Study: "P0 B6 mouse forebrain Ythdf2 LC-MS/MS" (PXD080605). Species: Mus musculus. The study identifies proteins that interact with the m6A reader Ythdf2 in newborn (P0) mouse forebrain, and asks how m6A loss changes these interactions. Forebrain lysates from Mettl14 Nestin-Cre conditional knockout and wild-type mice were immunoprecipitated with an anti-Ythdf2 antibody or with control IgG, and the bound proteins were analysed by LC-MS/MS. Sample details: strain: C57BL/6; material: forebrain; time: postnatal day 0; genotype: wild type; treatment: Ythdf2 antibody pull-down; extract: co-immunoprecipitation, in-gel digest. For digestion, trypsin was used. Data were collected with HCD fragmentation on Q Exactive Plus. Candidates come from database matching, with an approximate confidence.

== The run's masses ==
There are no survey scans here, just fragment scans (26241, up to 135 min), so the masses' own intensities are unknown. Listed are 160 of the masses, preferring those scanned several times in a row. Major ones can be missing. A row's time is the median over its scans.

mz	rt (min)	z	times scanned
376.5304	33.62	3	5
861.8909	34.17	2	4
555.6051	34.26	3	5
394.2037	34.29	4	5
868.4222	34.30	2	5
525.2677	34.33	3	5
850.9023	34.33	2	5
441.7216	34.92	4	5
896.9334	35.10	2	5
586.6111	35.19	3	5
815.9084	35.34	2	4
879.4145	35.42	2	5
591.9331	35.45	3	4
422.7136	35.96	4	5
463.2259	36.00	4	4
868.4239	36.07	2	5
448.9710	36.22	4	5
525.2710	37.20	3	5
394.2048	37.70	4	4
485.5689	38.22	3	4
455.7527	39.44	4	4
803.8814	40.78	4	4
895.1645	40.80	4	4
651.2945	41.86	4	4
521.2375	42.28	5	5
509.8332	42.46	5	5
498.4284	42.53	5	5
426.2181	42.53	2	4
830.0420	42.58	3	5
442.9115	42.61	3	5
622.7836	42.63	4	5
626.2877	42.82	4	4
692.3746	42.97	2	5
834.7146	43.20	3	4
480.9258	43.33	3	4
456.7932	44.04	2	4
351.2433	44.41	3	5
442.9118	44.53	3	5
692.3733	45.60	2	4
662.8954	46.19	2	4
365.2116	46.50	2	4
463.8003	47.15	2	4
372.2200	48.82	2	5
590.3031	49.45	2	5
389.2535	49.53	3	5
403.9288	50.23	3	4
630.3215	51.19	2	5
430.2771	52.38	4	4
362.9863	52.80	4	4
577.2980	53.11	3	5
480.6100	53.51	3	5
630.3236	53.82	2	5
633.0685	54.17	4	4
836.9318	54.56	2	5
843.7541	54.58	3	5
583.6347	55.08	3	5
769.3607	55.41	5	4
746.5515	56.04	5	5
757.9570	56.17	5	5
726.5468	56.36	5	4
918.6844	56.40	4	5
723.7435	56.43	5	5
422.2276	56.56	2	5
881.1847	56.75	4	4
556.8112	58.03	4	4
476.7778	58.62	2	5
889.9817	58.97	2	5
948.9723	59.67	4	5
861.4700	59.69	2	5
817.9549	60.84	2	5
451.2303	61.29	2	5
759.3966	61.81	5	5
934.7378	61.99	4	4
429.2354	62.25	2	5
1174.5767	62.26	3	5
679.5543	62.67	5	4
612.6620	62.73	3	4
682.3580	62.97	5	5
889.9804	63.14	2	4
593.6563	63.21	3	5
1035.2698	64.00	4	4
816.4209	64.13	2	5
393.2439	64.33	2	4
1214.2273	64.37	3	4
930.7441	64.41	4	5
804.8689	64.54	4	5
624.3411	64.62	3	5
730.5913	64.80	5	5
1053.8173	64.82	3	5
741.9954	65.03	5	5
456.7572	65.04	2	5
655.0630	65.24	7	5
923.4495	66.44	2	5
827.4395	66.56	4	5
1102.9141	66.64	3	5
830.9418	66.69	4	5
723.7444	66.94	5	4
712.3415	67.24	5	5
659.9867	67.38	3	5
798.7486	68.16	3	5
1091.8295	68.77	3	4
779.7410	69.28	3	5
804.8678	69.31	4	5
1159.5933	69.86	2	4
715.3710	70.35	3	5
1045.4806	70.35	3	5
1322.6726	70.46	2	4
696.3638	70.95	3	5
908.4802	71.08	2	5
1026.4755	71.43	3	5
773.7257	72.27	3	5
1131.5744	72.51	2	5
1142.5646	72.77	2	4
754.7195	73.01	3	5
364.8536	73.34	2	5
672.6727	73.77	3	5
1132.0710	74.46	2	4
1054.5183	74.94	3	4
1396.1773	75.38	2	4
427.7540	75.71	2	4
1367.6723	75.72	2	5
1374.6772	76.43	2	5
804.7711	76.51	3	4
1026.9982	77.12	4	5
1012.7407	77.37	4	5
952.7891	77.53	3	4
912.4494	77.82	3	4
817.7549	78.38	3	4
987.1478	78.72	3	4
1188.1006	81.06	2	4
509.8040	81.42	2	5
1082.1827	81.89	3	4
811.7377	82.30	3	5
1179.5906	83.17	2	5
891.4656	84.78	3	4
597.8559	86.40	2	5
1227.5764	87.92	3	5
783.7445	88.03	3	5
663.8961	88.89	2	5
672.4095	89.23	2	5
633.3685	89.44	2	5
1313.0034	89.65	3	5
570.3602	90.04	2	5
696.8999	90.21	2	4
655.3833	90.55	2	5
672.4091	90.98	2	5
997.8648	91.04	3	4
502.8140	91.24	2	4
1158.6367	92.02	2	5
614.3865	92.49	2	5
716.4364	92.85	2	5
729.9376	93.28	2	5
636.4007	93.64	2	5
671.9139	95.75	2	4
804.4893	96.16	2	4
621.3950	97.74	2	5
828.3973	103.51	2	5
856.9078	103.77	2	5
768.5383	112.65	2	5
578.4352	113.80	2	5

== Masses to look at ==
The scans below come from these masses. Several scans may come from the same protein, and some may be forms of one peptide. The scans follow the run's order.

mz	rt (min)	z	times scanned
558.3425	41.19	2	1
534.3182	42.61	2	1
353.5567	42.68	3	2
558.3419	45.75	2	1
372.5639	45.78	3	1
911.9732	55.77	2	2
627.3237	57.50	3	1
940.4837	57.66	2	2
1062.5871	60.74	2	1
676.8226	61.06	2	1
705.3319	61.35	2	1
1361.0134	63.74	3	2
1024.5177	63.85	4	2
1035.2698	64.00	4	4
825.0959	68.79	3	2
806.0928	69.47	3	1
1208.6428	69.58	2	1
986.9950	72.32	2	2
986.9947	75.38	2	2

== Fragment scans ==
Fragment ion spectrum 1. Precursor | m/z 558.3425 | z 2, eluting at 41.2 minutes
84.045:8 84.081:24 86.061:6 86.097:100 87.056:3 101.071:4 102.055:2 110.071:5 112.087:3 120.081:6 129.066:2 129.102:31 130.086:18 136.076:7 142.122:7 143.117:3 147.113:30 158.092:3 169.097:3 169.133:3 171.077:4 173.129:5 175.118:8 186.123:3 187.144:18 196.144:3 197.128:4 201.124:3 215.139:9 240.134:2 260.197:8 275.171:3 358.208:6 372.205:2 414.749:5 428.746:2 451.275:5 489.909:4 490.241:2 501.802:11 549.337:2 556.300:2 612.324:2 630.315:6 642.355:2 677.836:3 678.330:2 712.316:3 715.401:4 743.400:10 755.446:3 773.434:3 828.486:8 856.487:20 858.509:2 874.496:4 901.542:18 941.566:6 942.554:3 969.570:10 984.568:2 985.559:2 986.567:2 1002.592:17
First choice: ITSD(cam)RLLIK (confidence 70%)
From: Dihydropyrimidinase-related protein 2 (Dpysl2, O08553) (or a close relative), if the peptide is right
Assignments: 84.081 [immonium K-17] | 86.097 [immonium L/I] | 112.087 [immonium R-17] | 129.102 [y1-18] | 130.086 [y1-17] | 147.113 [y1] | 187.144 [a2] | 197.128 [b2-18] | 215.139 [b2] | 260.197 [y2] | 372.205 [b6(2+)] | 428.746 [b7(2+)] | 451.275 [y7(2+)] | 501.802 [y8(2+)] | 549.337 [precursor-18(2+)] | 630.315 [b5] | 743.400 [b6] | 828.486 [a7] | 856.487 [b7] | 901.542 [y7] | 969.570 [b8] | 985.559 [y8-17] | 986.567 [y8-17 M+1] | 1002.592 [y8]

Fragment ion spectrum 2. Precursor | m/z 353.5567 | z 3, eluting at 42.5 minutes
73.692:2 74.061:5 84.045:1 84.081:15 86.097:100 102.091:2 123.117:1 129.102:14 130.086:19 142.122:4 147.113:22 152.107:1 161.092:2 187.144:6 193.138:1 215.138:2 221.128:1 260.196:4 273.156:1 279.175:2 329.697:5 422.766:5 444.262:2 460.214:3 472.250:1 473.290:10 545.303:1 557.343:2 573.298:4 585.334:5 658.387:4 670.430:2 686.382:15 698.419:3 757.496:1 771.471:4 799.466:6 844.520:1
First choice: ITSDRLLIK (confidence 99%)
From: Dihydropyrimidinase-related protein 2 (Dpysl2, O08553) (or a close relative)
Assignments: 74.061 [y1(2+)] | 84.081 [immonium K-17] | 86.097 [immonium L/I] | 129.102 [y1-18] | 130.086 [y1-17] | 147.113 [y1] | 187.144 [y3(2+)] | 215.138 [b2] | 260.196 [y2] | 422.766 [y7(2+)] | 460.214 [int(TSDR)] | 472.250 [int(SDRL)] | 473.290 [y8(2+)] | 545.303 [a5] | 573.298 [b5] | 658.387 [a6] | 686.382 [b6] | 757.496 [y6] | 771.471 [a7] | 799.466 [b7] | 844.520 [y7]

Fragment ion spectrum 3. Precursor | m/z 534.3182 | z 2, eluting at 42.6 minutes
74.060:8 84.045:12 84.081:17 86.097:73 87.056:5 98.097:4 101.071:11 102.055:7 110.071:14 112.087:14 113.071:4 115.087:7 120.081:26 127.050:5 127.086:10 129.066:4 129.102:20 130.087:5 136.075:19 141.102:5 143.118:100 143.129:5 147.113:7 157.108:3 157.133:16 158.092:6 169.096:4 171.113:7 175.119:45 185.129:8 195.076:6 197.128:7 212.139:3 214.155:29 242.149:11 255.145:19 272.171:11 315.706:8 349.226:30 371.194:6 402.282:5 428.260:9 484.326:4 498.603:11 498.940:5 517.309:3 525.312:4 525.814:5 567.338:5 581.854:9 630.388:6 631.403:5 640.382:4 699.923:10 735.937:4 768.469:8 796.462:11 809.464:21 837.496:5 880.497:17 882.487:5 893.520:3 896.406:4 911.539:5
First choice: (cam)-LAELRGVPR (confidence 85%)
From: Dihydropyrimidinase-related protein 2 (Dpysl2, O08553)
Assignments: 84.045 [immonium E-18] | 86.097 [immonium L/I] | 102.055 [immonium E] | 112.087 [immonium R-17] | 143.118 [a1] | 157.108 [y1-18] | 158.092 [y1-17] | 171.113 [b1] | 175.119 [y1] | 197.128 [int(VP)] | 214.155 [a2] | 242.149 [b2] | 255.145 [y2-17] | 272.171 [y2] | 349.226 [y6(2+)] | 371.194 [b3] | 428.260 [y4] | 525.312 [precursor-18(2+)] | 525.814 [precursor-18(2+) M+1] | 567.338 [y5-17] | 640.382 [b5] | 768.469 [a7] | 796.462 [b7] | 809.464 [y7-17] | 880.497 [y8-17] | 893.520 [b8]

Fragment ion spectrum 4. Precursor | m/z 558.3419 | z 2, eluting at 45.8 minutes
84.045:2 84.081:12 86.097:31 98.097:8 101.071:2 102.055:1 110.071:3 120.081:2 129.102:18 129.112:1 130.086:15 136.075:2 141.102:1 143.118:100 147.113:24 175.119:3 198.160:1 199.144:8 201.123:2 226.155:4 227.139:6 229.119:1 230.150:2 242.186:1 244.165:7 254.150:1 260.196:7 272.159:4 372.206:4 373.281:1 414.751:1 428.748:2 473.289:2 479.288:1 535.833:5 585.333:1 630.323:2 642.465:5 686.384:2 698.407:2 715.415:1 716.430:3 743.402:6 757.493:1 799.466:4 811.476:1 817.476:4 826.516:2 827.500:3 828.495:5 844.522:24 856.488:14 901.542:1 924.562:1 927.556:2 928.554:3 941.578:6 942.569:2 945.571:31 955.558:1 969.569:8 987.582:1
Compared with scan 2, the neutral mass is about 57.02 Da heavier. Shared peaks include that scan's y1, y2, y6, y7 and y8(2+). Shifted by that mass: that scan's b2 to 272.159, b5 to 630.323, b6 to 743.402, b7 to 856.488.
First choice: (cam)-ITSDRLLIK (confidence 80%)
From: Dihydropyrimidinase-related protein 2 (Dpysl2, O08553) (or a close relative), if the peptide is right
Assignments: 84.081 [immonium K-17] | 86.097 [immonium L/I] | 129.102 [y1-18] | 129.112 [immonium R] | 130.086 [y1-17] | 143.118 [a1] | 147.113 [y1] | 242.186 [y2-18] | 244.165 [a2] | 254.150 [b2-18] | 260.196 [y2] | 272.159 [b2] | 372.206 [b6(2+)] | 373.281 [y3] | 428.748 [b7(2+)] | 473.289 [y8(2+)] | 630.323 [b5] | 642.465 [y5] | 743.402 [b6] | 757.493 [y6] | 826.516 [y7-18] | 827.500 [y7-17] | 828.495 [a7] | 844.522 [y7] | 856.488 [b7] | 927.556 [y8-18] | 928.554 [y8-17] | 941.578 [a8] | 945.571 [y8] | 969.569 [b8]

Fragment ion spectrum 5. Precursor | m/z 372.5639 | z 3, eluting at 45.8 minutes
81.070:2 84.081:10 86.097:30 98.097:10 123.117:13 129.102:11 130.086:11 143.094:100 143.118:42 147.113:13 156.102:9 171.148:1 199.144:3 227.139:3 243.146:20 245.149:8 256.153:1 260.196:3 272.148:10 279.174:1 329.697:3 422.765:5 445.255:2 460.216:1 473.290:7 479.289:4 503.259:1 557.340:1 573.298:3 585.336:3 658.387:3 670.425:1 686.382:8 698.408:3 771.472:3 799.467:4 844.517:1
Against scan 2, the neutral mass is about 57.02 Da heavier. Recurring here: that scan's y1, y2, y7, y7(2+) and y8(2+).
First choice: (cam)-ITSDRLLIK (confidence 75%)
From: Dihydropyrimidinase-related protein 2 (Dpysl2, O08553) (or a close relative), if the peptide is right
Assignments: 84.081 [immonium K-17] | 86.097 [immonium L/I] | 129.102 [y1-18] | 130.086 [y1-17] | 143.118 [a1] | 147.113 [y1] | 260.196 [y2] | 422.765 [y7(2+)] | 460.216 [int(TSDR)] | 473.290 [y8(2+)] | 844.517 [y7]

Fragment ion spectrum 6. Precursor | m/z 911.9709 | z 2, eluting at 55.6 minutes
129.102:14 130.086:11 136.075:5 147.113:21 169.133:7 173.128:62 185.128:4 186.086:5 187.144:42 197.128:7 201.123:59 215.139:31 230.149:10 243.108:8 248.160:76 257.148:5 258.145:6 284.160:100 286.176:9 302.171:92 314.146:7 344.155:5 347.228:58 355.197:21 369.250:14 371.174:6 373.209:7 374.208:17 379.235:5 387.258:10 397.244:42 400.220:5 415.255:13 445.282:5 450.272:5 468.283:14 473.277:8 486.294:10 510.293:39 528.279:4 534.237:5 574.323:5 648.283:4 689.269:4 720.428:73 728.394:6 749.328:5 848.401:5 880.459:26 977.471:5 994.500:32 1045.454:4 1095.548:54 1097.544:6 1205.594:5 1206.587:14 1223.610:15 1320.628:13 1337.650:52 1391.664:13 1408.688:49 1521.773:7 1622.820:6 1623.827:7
First choice: SITIANQTNC(cam)PLYVTK (confidence 99%)
From: Dihydropyrimidinase-related protein 2 (Dpysl2, O08553)
Assignments: 129.102 [y1-18] | 130.086 [y1-17] | 136.075 [immonium Y] | 147.113 [y1] | 173.128 [a2] | 185.128 [int(IA)] | 186.086 [int(AN)] | 187.144 [int(IT-28)] | 197.128 [int(IT-18)] | 201.123 [b2] | 215.139 [int(IT)] | 230.149 [y2-18] | 243.108 [int(NQ)] | 248.160 [y2] | 284.160 [b3-18] | 286.176 [int(TIA)] | 302.171 [b3] | 314.146 [int(ANQ)] | 344.155 [int(NQT)] | 347.228 [y3] | 371.174 [int(C(cam)PL)] | 374.208 [int(PLY)] | 387.258 [a4] | 397.244 [b4-18] | 400.220 [int(TIAN)] | 415.255 [b4] | 468.283 [b5-18] | 473.277 [int(PLYV)] | 486.294 [b5] | 510.293 [y4] | 534.237 [int(C(cam)PLY)] | 574.323 [int(PLYVT)] | 720.428 [y6] | 728.394 [b7] | 880.459 [y7] | 977.471 [y8-17] | 994.500 [y8] | 1095.548 [y9] | 1205.594 [y10-18] | 1206.587 [y10-17] | 1223.610 [y10] | 1320.628 [y11-17] | 1337.650 [y11] | 1391.664 [y12-17] | 1408.688 [y12] | 1521.773 [y13] | 1622.820 [y14] | 1623.827 [y14 M+1]

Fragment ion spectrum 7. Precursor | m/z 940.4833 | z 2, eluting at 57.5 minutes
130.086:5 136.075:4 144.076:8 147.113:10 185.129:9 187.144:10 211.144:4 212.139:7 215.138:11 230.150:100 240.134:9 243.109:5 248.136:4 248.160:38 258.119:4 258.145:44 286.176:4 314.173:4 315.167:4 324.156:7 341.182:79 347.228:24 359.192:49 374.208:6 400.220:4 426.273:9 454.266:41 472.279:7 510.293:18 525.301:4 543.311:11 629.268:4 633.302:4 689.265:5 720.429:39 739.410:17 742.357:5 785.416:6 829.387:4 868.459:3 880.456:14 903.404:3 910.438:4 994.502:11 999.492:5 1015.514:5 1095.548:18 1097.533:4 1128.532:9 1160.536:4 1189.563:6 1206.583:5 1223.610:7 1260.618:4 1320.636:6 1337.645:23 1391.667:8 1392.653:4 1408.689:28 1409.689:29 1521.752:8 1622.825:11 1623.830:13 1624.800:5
Compared with scan 6, this peptide measures about 57.02 Da heavier. Shared peaks include scan 6's y6, y7, y8, y9, y10, y11, y12 and y14. Shifted by that mass: scan 6's b2 to 258.145, b3 to 359.192, b4 to 472.279, b5 to 543.311, b7 to 785.416.
First choice: (cam)-SITIANQTNC(cam)PLYVTK (confidence 70%)
From: Dihydropyrimidinase-related protein 2 (Dpysl2, O08553), if the peptide is right
Assignments: 130.086 [y1-17] | 136.075 [immonium Y] | 147.113 [y1] | 185.129 [int(IA)] | 187.144 [int(IT-28)] | 211.144 [int(PL)] | 215.138 [int(IT)] | 230.150 [a2] | 240.134 [b2-18] | 243.109 [int(NQ)] | 248.160 [y2] | 258.145 [b2] | 286.176 [int(TIA)] | 341.182 [b3-18] | 347.228 [y3] | 359.192 [b3] | 374.208 [int(PLY)] | 400.220 [int(TIAN)] | 454.266 [b4-18] | 472.279 [b4] | 510.293 [y4] | 525.301 [b5-18] | 543.311 [b5] | 720.429 [y6] | 785.416 [b7] | 868.459 [y15(2+)] | 880.456 [y7] | 994.502 [y8] | 1095.548 [y9] | 1160.536 [b10] | 1206.583 [y10-17] | 1223.610 [y10] | 1320.636 [y11-17] | 1337.645 [y11] | 1391.667 [y12-17] | 1408.689 [y12] | 1409.689 [y12 M+1] | 1622.825 [y14] | 1623.830 [y14 M+1]

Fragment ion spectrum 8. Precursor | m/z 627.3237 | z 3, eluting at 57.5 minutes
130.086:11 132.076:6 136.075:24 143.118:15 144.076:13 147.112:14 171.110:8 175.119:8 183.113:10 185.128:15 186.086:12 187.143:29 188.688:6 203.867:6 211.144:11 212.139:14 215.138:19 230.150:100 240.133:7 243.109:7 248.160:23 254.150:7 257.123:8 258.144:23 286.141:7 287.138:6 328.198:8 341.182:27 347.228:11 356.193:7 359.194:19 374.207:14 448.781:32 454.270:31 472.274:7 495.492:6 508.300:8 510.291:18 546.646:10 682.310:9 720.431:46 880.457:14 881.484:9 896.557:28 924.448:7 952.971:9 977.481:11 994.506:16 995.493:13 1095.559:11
Compared with scan 6, the neutral mass is about 57.02 Da heavier. Recurring here: that scan's y1, y2, y3, y4, y6, y7 and y8. Shifted by that mass: that scan's b2 to 258.144, b3 to 359.194, b4 to 472.274.
First choice: (cam)-SITIANQTNC(cam)PLYVTK (confidence 75%)
From: Dihydropyrimidinase-related protein 2 (Dpysl2, O08553), if the peptide is right
Assignments: 130.086 [y1-17] | 136.075 [immonium Y] | 147.112 [y1] | 185.128 [int(IA)] | 186.086 [int(AN)] | 187.143 [int(IT-28)] | 211.144 [int(PL)] | 215.138 [int(IT)] | 230.150 [a2] | 240.133 [b2-18] | 243.109 [int(NQ)] | 248.160 [y2] | 258.144 [b2] | 341.182 [b3-18] | 347.228 [y3] | 359.194 [b3] | 374.207 [int(PLY)] | 454.270 [b4-18] | 472.274 [b4] | 510.291 [y4] | 720.431 [y6] | 880.457 [y7] | 977.481 [y8-17] | 994.506 [y8]

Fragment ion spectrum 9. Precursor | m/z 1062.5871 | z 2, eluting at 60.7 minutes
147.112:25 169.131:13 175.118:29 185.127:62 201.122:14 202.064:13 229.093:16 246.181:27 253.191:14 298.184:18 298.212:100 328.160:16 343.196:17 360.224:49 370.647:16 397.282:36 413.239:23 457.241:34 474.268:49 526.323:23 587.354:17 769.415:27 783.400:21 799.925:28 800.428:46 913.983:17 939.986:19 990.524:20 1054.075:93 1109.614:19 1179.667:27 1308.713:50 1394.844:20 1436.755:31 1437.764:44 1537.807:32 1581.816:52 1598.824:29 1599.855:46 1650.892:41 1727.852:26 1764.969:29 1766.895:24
First choice: ALIVEPSRELAEQTLNNVK (confidence 99%)
From: ATP-dependent RNA helicase DDX1 (Ddx1, Q91VR5)
Assignments: 147.112 [y1] | 185.127 [b2] | 229.093 [int(NN)] | 246.181 [y2] | 298.212 [b3] | 328.160 [int(NNV)] | 343.196 [y3-17] | 360.224 [y3] | 397.282 [b4] | 457.241 [y4-17] | 474.268 [y4] | 526.323 [b5] | 587.354 [y5] | 769.415 [b14(2+)] | 799.925 [y14(2+)] | 800.428 [y14(2+) M+1] | 913.983 [y16(2+)] | 939.986 [b17(2+)] | 1054.075 [precursor-17(2+)] | 1179.667 [b11] | 1308.713 [b12] | 1436.755 [b13] | 1437.764 [b13 M+1] | 1537.807 [b14] | 1581.816 [y14-17] | 1598.824 [y14] | 1650.892 [b15] | 1764.969 [b16]

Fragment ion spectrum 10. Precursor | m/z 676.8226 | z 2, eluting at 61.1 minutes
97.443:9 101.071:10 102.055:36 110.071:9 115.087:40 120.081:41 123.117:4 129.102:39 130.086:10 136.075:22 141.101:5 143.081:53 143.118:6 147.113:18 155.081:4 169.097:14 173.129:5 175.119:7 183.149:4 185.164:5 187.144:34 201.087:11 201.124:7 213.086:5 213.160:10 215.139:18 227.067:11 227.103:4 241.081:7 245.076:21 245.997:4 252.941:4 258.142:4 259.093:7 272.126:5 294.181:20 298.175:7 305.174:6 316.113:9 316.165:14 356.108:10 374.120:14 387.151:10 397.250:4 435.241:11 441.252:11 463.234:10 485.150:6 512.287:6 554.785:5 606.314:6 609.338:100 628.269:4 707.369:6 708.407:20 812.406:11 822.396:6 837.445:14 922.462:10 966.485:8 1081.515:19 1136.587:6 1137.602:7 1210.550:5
First choice: AAEDEEVPAFFK (confidence 99%)
From: Dihydropyrimidinase-related protein 2 (Dpysl2, A0AAQ4VMY7)
Assignments: 102.055 [immonium E] | 115.087 [a2] | 120.081 [immonium F] | 129.102 [y1-18] | 130.086 [y1-17] | 141.101 [int(PA-28)] | 143.081 [b2] | 147.113 [y1] | 169.097 [int(PA)] | 201.087 [int(AE)] | 227.067 [int(ED-18)] | 241.081 [int(EE-18)] | 245.076 [int(ED)] | 259.093 [int(EE)] | 272.126 [b3] | 294.181 [y2] | 316.113 [int(AED)] | 316.165 [int(PAF)] | 356.108 [int(EDE-18)] | 374.120 [int(EDE)] | 387.151 [b4] | 441.252 [y3] | 463.234 [int(PAFF)] | 512.287 [y4] | 609.338 [y5] | 708.407 [y6] | 837.445 [y7] | 966.485 [y8] | 1081.515 [y9] | 1210.550 [y10]

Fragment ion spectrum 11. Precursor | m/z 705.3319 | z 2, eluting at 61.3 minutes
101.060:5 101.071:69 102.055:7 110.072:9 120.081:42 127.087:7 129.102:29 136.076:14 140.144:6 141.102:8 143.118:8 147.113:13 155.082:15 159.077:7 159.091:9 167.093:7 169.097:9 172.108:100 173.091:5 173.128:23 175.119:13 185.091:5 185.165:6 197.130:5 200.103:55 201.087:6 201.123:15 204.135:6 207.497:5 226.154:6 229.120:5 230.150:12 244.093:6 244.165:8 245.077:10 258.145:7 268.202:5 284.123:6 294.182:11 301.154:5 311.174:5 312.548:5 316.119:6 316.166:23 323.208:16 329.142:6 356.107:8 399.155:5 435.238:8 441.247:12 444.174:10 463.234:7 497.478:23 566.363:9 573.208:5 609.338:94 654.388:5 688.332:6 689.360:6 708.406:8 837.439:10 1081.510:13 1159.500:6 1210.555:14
Against scan 10, the neutral mass is about 57.02 Da heavier. The peaks in common include that scan's y1, y2, y3, y5, y6, y7, y9 and y10. Shifted by that mass: scan 10's b2 to 200.103, b3 to 329.142, b4 to 444.174.
First choice: (cam)-AAEDEEVPAFFK (confidence 70%)
From: Dihydropyrimidinase-related protein 2 (Dpysl2, A0AAQ4VMY7), if the peptide is right
Assignments: 101.071 [a1] | 102.055 [immonium E] | 120.081 [immonium F] | 129.102 [y1-18] | 141.102 [int(PA-28)] | 147.113 [y1] | 169.097 [int(PA)] | 172.108 [a2] | 173.091 [int(AE-28)] | 200.103 [b2] | 201.087 [int(AE)] | 245.077 [int(ED)] | 294.182 [y2] | 301.154 [a3] | 316.166 [int(PAF)] | 329.142 [b3] | 441.247 [y3] | 444.174 [b4] | 463.234 [int(PAFF)] | 573.208 [b5] | 609.338 [y5] | 708.406 [y6] | 837.439 [y7] | 1081.510 [y9] | 1210.555 [y10]

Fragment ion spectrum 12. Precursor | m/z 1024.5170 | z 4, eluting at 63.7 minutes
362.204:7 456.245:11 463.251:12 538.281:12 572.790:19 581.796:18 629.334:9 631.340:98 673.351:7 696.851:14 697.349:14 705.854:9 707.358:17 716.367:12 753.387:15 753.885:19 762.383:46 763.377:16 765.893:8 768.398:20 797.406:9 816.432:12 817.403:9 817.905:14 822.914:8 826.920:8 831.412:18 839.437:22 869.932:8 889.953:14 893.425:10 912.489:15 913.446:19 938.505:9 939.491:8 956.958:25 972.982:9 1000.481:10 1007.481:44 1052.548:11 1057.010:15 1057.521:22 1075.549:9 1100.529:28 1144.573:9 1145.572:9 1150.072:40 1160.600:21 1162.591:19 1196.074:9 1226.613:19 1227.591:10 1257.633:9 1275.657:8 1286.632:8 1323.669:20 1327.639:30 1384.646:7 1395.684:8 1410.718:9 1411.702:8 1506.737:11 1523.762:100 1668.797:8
First choice: TFPSVRQSSGLYSLSSVVSVTSSSQPVTC(pam)NVAHPATNTK (confidence 75%)
Assignments: 362.204 [y3] | 463.251 [y4] | 631.340 [y6] | 696.851 [b13-18(2+)] | 697.349 [b13-17(2+)] | 705.854 [b13(2+)] | 753.387 [b14-18(2+)] | 753.885 [b14-17(2+)] | 768.398 [y7] | 797.406 [b15-17(2+)] | 816.432 [b7] | 817.403 [y15-18(2+)] | 817.905 [y15-17(2+)] | 839.437 [y8] | 869.932 [y16(2+)] | 889.953 [b17-18(2+)] | 913.446 [y17(2+)] | 938.505 [y9] | 939.491 [b18-18(2+)] | 956.958 [y18(2+)] | 1007.481 [y19(2+)] | 1052.548 [y10] | 1057.010 [y20(2+)] | 1100.529 [y21(2+)] | 1150.072 [y22(2+)] | 1160.600 [b11] | 1286.632 [b25(2+)] | 1323.669 [b12] | 1327.639 [y12] | 1410.718 [b13] | 1506.737 [b14-17]

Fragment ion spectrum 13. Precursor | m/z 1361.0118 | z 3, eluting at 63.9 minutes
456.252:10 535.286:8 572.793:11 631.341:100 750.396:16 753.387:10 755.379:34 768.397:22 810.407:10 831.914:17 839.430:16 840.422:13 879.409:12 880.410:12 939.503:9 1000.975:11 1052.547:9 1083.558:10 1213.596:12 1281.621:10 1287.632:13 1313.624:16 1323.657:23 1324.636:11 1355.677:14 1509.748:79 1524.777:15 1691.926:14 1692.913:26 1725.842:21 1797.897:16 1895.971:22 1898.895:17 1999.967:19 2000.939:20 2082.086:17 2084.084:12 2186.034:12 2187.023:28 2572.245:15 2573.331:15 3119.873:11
First choice: TFPSVRQSSGLYSLSSVVSVTSSSQPVTC(cam)NVAHPATNTK (confidence 90%)
Assignments: 631.341 [y6] | 750.396 [y7-18] | 753.387 [b14-18(2+)] | 755.379 [y14(2+)] | 768.397 [y7] | 810.407 [y15-18(2+)] | 839.430 [y8] | 840.422 [b16-18(2+)] | 939.503 [b18-18(2+)] | 1052.547 [y10] | 1083.558 [b21-17(2+)] | 1213.596 [b24-18(2+)] | 1313.624 [y12] | 1323.657 [b12] | 1509.748 [y14] | 1725.842 [b33(2+)] | 1895.971 [b18] | 1898.895 [y18] | 1999.967 [y19] | 2082.086 [b20] | 2186.034 [y21] | 2187.023 [y21 M+1] | 2572.245 [b25]

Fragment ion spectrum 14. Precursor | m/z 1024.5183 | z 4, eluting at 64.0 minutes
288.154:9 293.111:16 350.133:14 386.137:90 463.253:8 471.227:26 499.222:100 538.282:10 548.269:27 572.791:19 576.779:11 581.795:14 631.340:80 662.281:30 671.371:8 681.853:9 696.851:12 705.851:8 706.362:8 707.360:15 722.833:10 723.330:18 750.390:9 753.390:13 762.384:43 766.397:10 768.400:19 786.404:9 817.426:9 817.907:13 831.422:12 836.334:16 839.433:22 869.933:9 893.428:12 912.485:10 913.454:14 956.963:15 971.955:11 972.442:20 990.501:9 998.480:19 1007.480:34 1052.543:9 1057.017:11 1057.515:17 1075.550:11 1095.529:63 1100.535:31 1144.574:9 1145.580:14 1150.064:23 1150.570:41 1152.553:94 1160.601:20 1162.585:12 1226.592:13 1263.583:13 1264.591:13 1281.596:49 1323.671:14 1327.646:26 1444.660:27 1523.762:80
Relative to scan 13, this peptide measures about 14.03 Da heavier. The peaks in common include scan 13's b12, y6, y7, y8 and y10. Shifted by that mass: that scan's y12 to 1327.646.
First choice: TFPSVRQSSGLYSLSSVVSVTSSSQPVTC(pam)NVAHPATNTK (confidence 90%)
Assignments: 288.154 [int(SLS)] | 463.253 [y4] | 631.340 [y6] | 696.851 [b13-18(2+)] | 705.851 [b13(2+)] | 750.390 [y7-18] | 753.390 [b14-18(2+)] | 762.384 [b14(2+)] | 768.400 [y7] | 817.907 [y15-17(2+)] | 839.433 [y8] | 869.933 [y16(2+)] | 913.454 [y17(2+)] | 956.963 [y18(2+)] | 990.501 [b9] | 998.480 [y19-18(2+)] | 1007.480 [y19(2+)] | 1052.543 [y10] | 1057.017 [y20(2+)] | 1057.515 [y20(2+) M+1] | 1100.535 [y21(2+)] | 1150.064 [y22(2+)] | 1150.570 [y22(2+) M+1] | 1160.601 [b11] | 1226.592 [y11] | 1323.671 [b12] | 1327.646 [y12] | 1523.762 [b14]

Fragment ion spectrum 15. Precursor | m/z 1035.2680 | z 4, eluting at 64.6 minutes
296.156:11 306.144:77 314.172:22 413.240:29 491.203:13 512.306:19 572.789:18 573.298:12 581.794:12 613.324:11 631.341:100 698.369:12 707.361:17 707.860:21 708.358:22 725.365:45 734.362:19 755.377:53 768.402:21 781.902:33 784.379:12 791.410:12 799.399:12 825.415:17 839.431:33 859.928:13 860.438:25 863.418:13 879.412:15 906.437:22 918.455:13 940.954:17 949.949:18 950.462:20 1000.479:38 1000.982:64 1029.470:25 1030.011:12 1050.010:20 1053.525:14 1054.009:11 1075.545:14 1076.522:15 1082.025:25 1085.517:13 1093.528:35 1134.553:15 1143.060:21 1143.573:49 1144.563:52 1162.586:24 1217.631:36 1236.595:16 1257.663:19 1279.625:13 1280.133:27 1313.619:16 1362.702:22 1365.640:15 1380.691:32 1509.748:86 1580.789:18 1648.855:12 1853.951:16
First choice: no reliable match

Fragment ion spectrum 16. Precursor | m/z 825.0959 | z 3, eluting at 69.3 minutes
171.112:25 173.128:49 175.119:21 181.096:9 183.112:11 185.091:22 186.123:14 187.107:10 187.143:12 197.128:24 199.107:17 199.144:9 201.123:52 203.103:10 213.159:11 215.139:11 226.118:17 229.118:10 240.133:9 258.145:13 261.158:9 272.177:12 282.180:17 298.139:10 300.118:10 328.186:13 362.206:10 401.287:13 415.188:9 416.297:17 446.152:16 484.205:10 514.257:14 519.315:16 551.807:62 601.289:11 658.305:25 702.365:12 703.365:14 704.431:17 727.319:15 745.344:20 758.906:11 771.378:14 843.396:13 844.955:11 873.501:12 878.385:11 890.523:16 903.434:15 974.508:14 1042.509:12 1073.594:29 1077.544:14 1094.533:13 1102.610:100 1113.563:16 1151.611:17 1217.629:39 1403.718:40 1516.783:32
First choice: ISVGSDADLVIWDPDSVK(cam)TISAK (confidence 30%) or ISVGSDADLVIWDPDSVKTISAK(cam) (confidence 10%)
The fragments leave the site open.
From: Dihydropyrimidinase-related protein 2 (Dpysl2, O08553), if the peptide is right
Assignments (best match): 173.128 [a2] | 183.112 [b2-18] | 187.107 [int(SV)] | 187.143 [int(TI-28)] | 197.128 [int(TI-18)] | 201.123 [b2] | 213.159 [int(LV)] | 215.139 [int(TI)] | 229.118 [int(DL)] | 282.180 [b3-18] | 300.118 [int(PDS)] | 328.186 [int(DLV)] | 519.315 [y5] | 551.807 [y10(2+)] | 702.365 [y12(2+)] | 704.431 [y6] | 727.319 [b8-18] | 745.344 [b8] | 758.906 [y13(2+)] | 873.501 [y8-17] | 890.523 [y8] | 1102.610 [y10] | 1217.629 [y11] | 1403.718 [y12] | 1516.783 [y13]

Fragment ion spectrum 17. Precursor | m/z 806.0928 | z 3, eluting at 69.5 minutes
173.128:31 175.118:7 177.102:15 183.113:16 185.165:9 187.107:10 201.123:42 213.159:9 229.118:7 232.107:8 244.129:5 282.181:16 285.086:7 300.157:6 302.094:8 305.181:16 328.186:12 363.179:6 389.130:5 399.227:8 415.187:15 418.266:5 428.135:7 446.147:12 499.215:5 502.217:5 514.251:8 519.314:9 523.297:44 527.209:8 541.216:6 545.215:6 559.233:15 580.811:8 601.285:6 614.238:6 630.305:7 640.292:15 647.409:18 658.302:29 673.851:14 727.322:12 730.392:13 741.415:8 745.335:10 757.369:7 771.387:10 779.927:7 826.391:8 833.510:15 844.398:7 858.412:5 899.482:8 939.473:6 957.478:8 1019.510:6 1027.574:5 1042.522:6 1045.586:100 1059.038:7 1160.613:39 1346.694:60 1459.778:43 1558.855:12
First choice: ISVGSDADLVIWDPDSVKTISAK (confidence 99%)
From: Dihydropyrimidinase-related protein 2 (Dpysl2, O08553)
Assignments: 173.128 [a2] | 183.113 [b2-18] | 185.165 [int(LV-28)] | 187.107 [int(SV)] | 201.123 [b2] | 213.159 [int(LV)] | 229.118 [int(DL)] | 244.129 [int(SVG)] | 282.181 [b3-18] | 300.157 [int(ADL)] | 305.181 [y3] | 328.186 [int(DLV)] | 389.130 [int(SDAD)] | 418.266 [y4] | 519.314 [y5] | 523.297 [y10(2+)] | 580.811 [y11(2+)] | 630.305 [b7] | 647.409 [y6] | 673.851 [y12(2+)] | 727.322 [b8-18] | 730.392 [y13(2+)] | 745.335 [b8] | 779.927 [y14(2+)] | 833.510 [y8] | 858.412 [b9] | 939.473 [b10-18] | 957.478 [b10] | 1027.574 [y10-18] | 1045.586 [y10] | 1059.038 [y20(2+)] | 1160.613 [y11] | 1346.694 [y12] | 1459.778 [y13] | 1558.855 [y14]

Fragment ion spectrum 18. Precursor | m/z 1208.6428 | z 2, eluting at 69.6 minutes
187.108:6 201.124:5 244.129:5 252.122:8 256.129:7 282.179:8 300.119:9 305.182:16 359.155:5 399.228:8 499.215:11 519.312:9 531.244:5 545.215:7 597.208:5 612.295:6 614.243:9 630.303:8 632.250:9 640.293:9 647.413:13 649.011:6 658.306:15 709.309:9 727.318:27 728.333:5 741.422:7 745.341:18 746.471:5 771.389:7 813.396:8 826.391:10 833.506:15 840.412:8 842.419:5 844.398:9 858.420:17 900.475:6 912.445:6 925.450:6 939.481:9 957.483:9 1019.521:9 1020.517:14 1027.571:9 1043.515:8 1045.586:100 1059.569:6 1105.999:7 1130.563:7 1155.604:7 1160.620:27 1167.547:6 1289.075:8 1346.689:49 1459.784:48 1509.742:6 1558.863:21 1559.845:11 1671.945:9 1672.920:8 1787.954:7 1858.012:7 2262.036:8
The same neutral mass as scan 17, in a different charge state and at about the same time. Recurring here: scan 17's y5, y6, y8, y10, y11, y12, y13 and y14.
First choice: ISVGSDADLVIWDPDSVKTISAK (confidence 90%)
From: Dihydropyrimidinase-related protein 2 (Dpysl2, O08553)
Assignments: 187.108 [int(SV)] | 201.124 [b2] | 244.129 [int(SVG)] | 282.179 [b3-18] | 300.119 [int(PDS)] | 305.182 [y3] | 359.155 [int(VGSD)] | 519.312 [y5] | 612.295 [b7-18] | 630.303 [b7] | 647.413 [y6] | 727.318 [b8-18] | 745.341 [b8] | 746.471 [y7] | 833.506 [y8] | 840.412 [b9-18] | 858.420 [b9] | 939.481 [b10-18] | 957.483 [b10] | 1027.571 [y10-18] | 1045.586 [y10] | 1160.620 [y11] | 1346.689 [y12] | 1459.784 [y13] | 1558.863 [y14] | 1671.945 [y15] | 1858.012 [y17]

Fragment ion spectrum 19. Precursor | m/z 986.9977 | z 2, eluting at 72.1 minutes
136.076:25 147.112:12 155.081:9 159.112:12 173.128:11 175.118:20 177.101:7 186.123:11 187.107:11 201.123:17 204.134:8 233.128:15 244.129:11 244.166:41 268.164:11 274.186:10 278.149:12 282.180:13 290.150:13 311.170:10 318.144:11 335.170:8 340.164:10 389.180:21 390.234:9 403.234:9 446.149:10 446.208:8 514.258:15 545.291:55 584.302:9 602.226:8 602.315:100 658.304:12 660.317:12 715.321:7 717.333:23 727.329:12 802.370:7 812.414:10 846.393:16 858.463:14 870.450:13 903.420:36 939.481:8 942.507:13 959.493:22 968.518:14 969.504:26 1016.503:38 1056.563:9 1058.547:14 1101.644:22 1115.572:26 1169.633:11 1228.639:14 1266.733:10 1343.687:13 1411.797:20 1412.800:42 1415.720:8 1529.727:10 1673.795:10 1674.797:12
Compared with scan 17, the neutral mass is about 443.28 Da lighter. Shared peaks include that scan's b2. Shifted by that mass: scan 17's y6 to 204.134 (y1 here), y8 to 390.234 (y3 here), y10 to 602.315 (y5 here), y11 to 717.333 (y6 here), y12 to 903.420 (y7 here).
First choice: ISVGSDADLVIWDPDSVK(cam) (confidence 75%)
From: Dihydropyrimidinase-related protein 2 (Dpysl2, O08553), if the peptide is right
Assignments: 173.128 [a2] | 186.123 [y1-18] | 187.107 [y1-17] | 201.123 [b2] | 204.134 [y1] | 244.129 [int(SVG)] | 282.180 [b3-18] | 390.234 [y3] | 584.302 [y5-18] | 602.315 [y5] | 717.333 [y6] | 727.329 [b8-18] | 903.420 [y7] | 939.481 [b10-18] | 1016.503 [y8] | 1115.572 [y9] | 1343.687 [y11] | 1529.727 [y13] | 1673.795 [y15] | 1674.797 [y15 M+1]

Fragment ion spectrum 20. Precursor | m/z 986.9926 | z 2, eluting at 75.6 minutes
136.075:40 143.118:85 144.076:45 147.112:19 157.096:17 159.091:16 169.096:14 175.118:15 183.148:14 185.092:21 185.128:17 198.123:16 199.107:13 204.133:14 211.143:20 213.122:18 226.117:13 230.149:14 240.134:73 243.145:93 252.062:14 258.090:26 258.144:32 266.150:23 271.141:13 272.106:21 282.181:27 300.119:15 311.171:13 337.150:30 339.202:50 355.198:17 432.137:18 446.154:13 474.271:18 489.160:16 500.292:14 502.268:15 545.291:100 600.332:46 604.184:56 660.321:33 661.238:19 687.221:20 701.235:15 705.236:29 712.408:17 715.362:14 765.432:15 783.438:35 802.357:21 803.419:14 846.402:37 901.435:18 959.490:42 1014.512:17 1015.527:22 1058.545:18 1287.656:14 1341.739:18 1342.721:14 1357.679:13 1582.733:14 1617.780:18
First choice: (cam)-ISVGSDADLVIWDPDSVK (confidence 70%)
From: Dihydropyrimidinase-related protein 2 (Dpysl2, O08553), if the peptide is right
Assignments: 143.118 [a1] | 147.112 [y1] | 159.091 [immonium W] | 230.149 [a2] | 240.134 [b2-18] | 258.144 [b2] | 300.119 [int(PDS)] | 339.202 [b3-18] | 545.291 [y5] | 660.321 [y6] | 802.357 [b8] | 846.402 [y7] | 959.490 [y8] | 1014.512 [b10] | 1058.545 [y9] | 1357.679 [y12]

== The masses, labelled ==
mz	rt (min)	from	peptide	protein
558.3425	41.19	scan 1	ITSD(cam)RLLIK (uncertain)	Dpysl2 (or a close relative), if the peptide is right
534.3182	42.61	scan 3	(cam)-LAELRGVPR	Dpysl2
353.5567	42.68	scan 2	ITSDRLLIK	Dpysl2 (or a close relative)
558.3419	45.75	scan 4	(cam)-ITSDRLLIK (uncertain)	Dpysl2 (or a close relative), if the peptide is right
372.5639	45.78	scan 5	(cam)-ITSDRLLIK (uncertain)	Dpysl2 (or a close relative), if the peptide is right
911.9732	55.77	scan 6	SITIANQTNC(cam)PLYVTK	Dpysl2
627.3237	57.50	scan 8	(cam)-SITIANQTNC(cam)PLYVTK (uncertain)	Dpysl2, if the peptide is right
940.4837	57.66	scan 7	(cam)-SITIANQTNC(cam)PLYVTK (uncertain)	Dpysl2, if the peptide is right
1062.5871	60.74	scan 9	ALIVEPSRELAEQTLNNVK	Ddx1
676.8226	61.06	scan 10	AAEDEEVPAFFK	Dpysl2
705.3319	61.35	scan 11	(cam)-AAEDEEVPAFFK (uncertain)	Dpysl2, if the peptide is right
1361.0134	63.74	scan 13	TFPSVRQSSGLYSLSSVVSVTSSSQPVTC(cam)NVAHPATNTK	-
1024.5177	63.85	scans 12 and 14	TFPSVRQSSGLYSLSSVVSVTSSSQPVTC(pam)NVAHPATNTK	-
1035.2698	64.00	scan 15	no label	-
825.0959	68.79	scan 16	ISVGSDADLVIWDPDSVK(cam)TISAK (only a guess)	Dpysl2, if the peptide is right
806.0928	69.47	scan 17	ISVGSDADLVIWDPDSVKTISAK	Dpysl2
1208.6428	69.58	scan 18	ISVGSDADLVIWDPDSVKTISAK	Dpysl2
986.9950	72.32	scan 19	ISVGSDADLVIWDPDSVK(cam) (uncertain)	Dpysl2, if the peptide is right
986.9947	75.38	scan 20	(cam)-ISVGSDADLVIWDPDSVK (uncertain)	Dpysl2, if the peptide is right

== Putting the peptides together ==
- Scans 2, 3, 6, 17 and 18: 4 peptides of Dihydropyrimidinase-related protein 2 (Dpysl2, O08553). These scans cover residues 12-20, 239-254, 401-423 and 488-496 of its 572 residues. 1 of the peptides could also come from a close relative. Scans 1, 4, 5, 7, 8, 16, 19 and 20 may belong here too.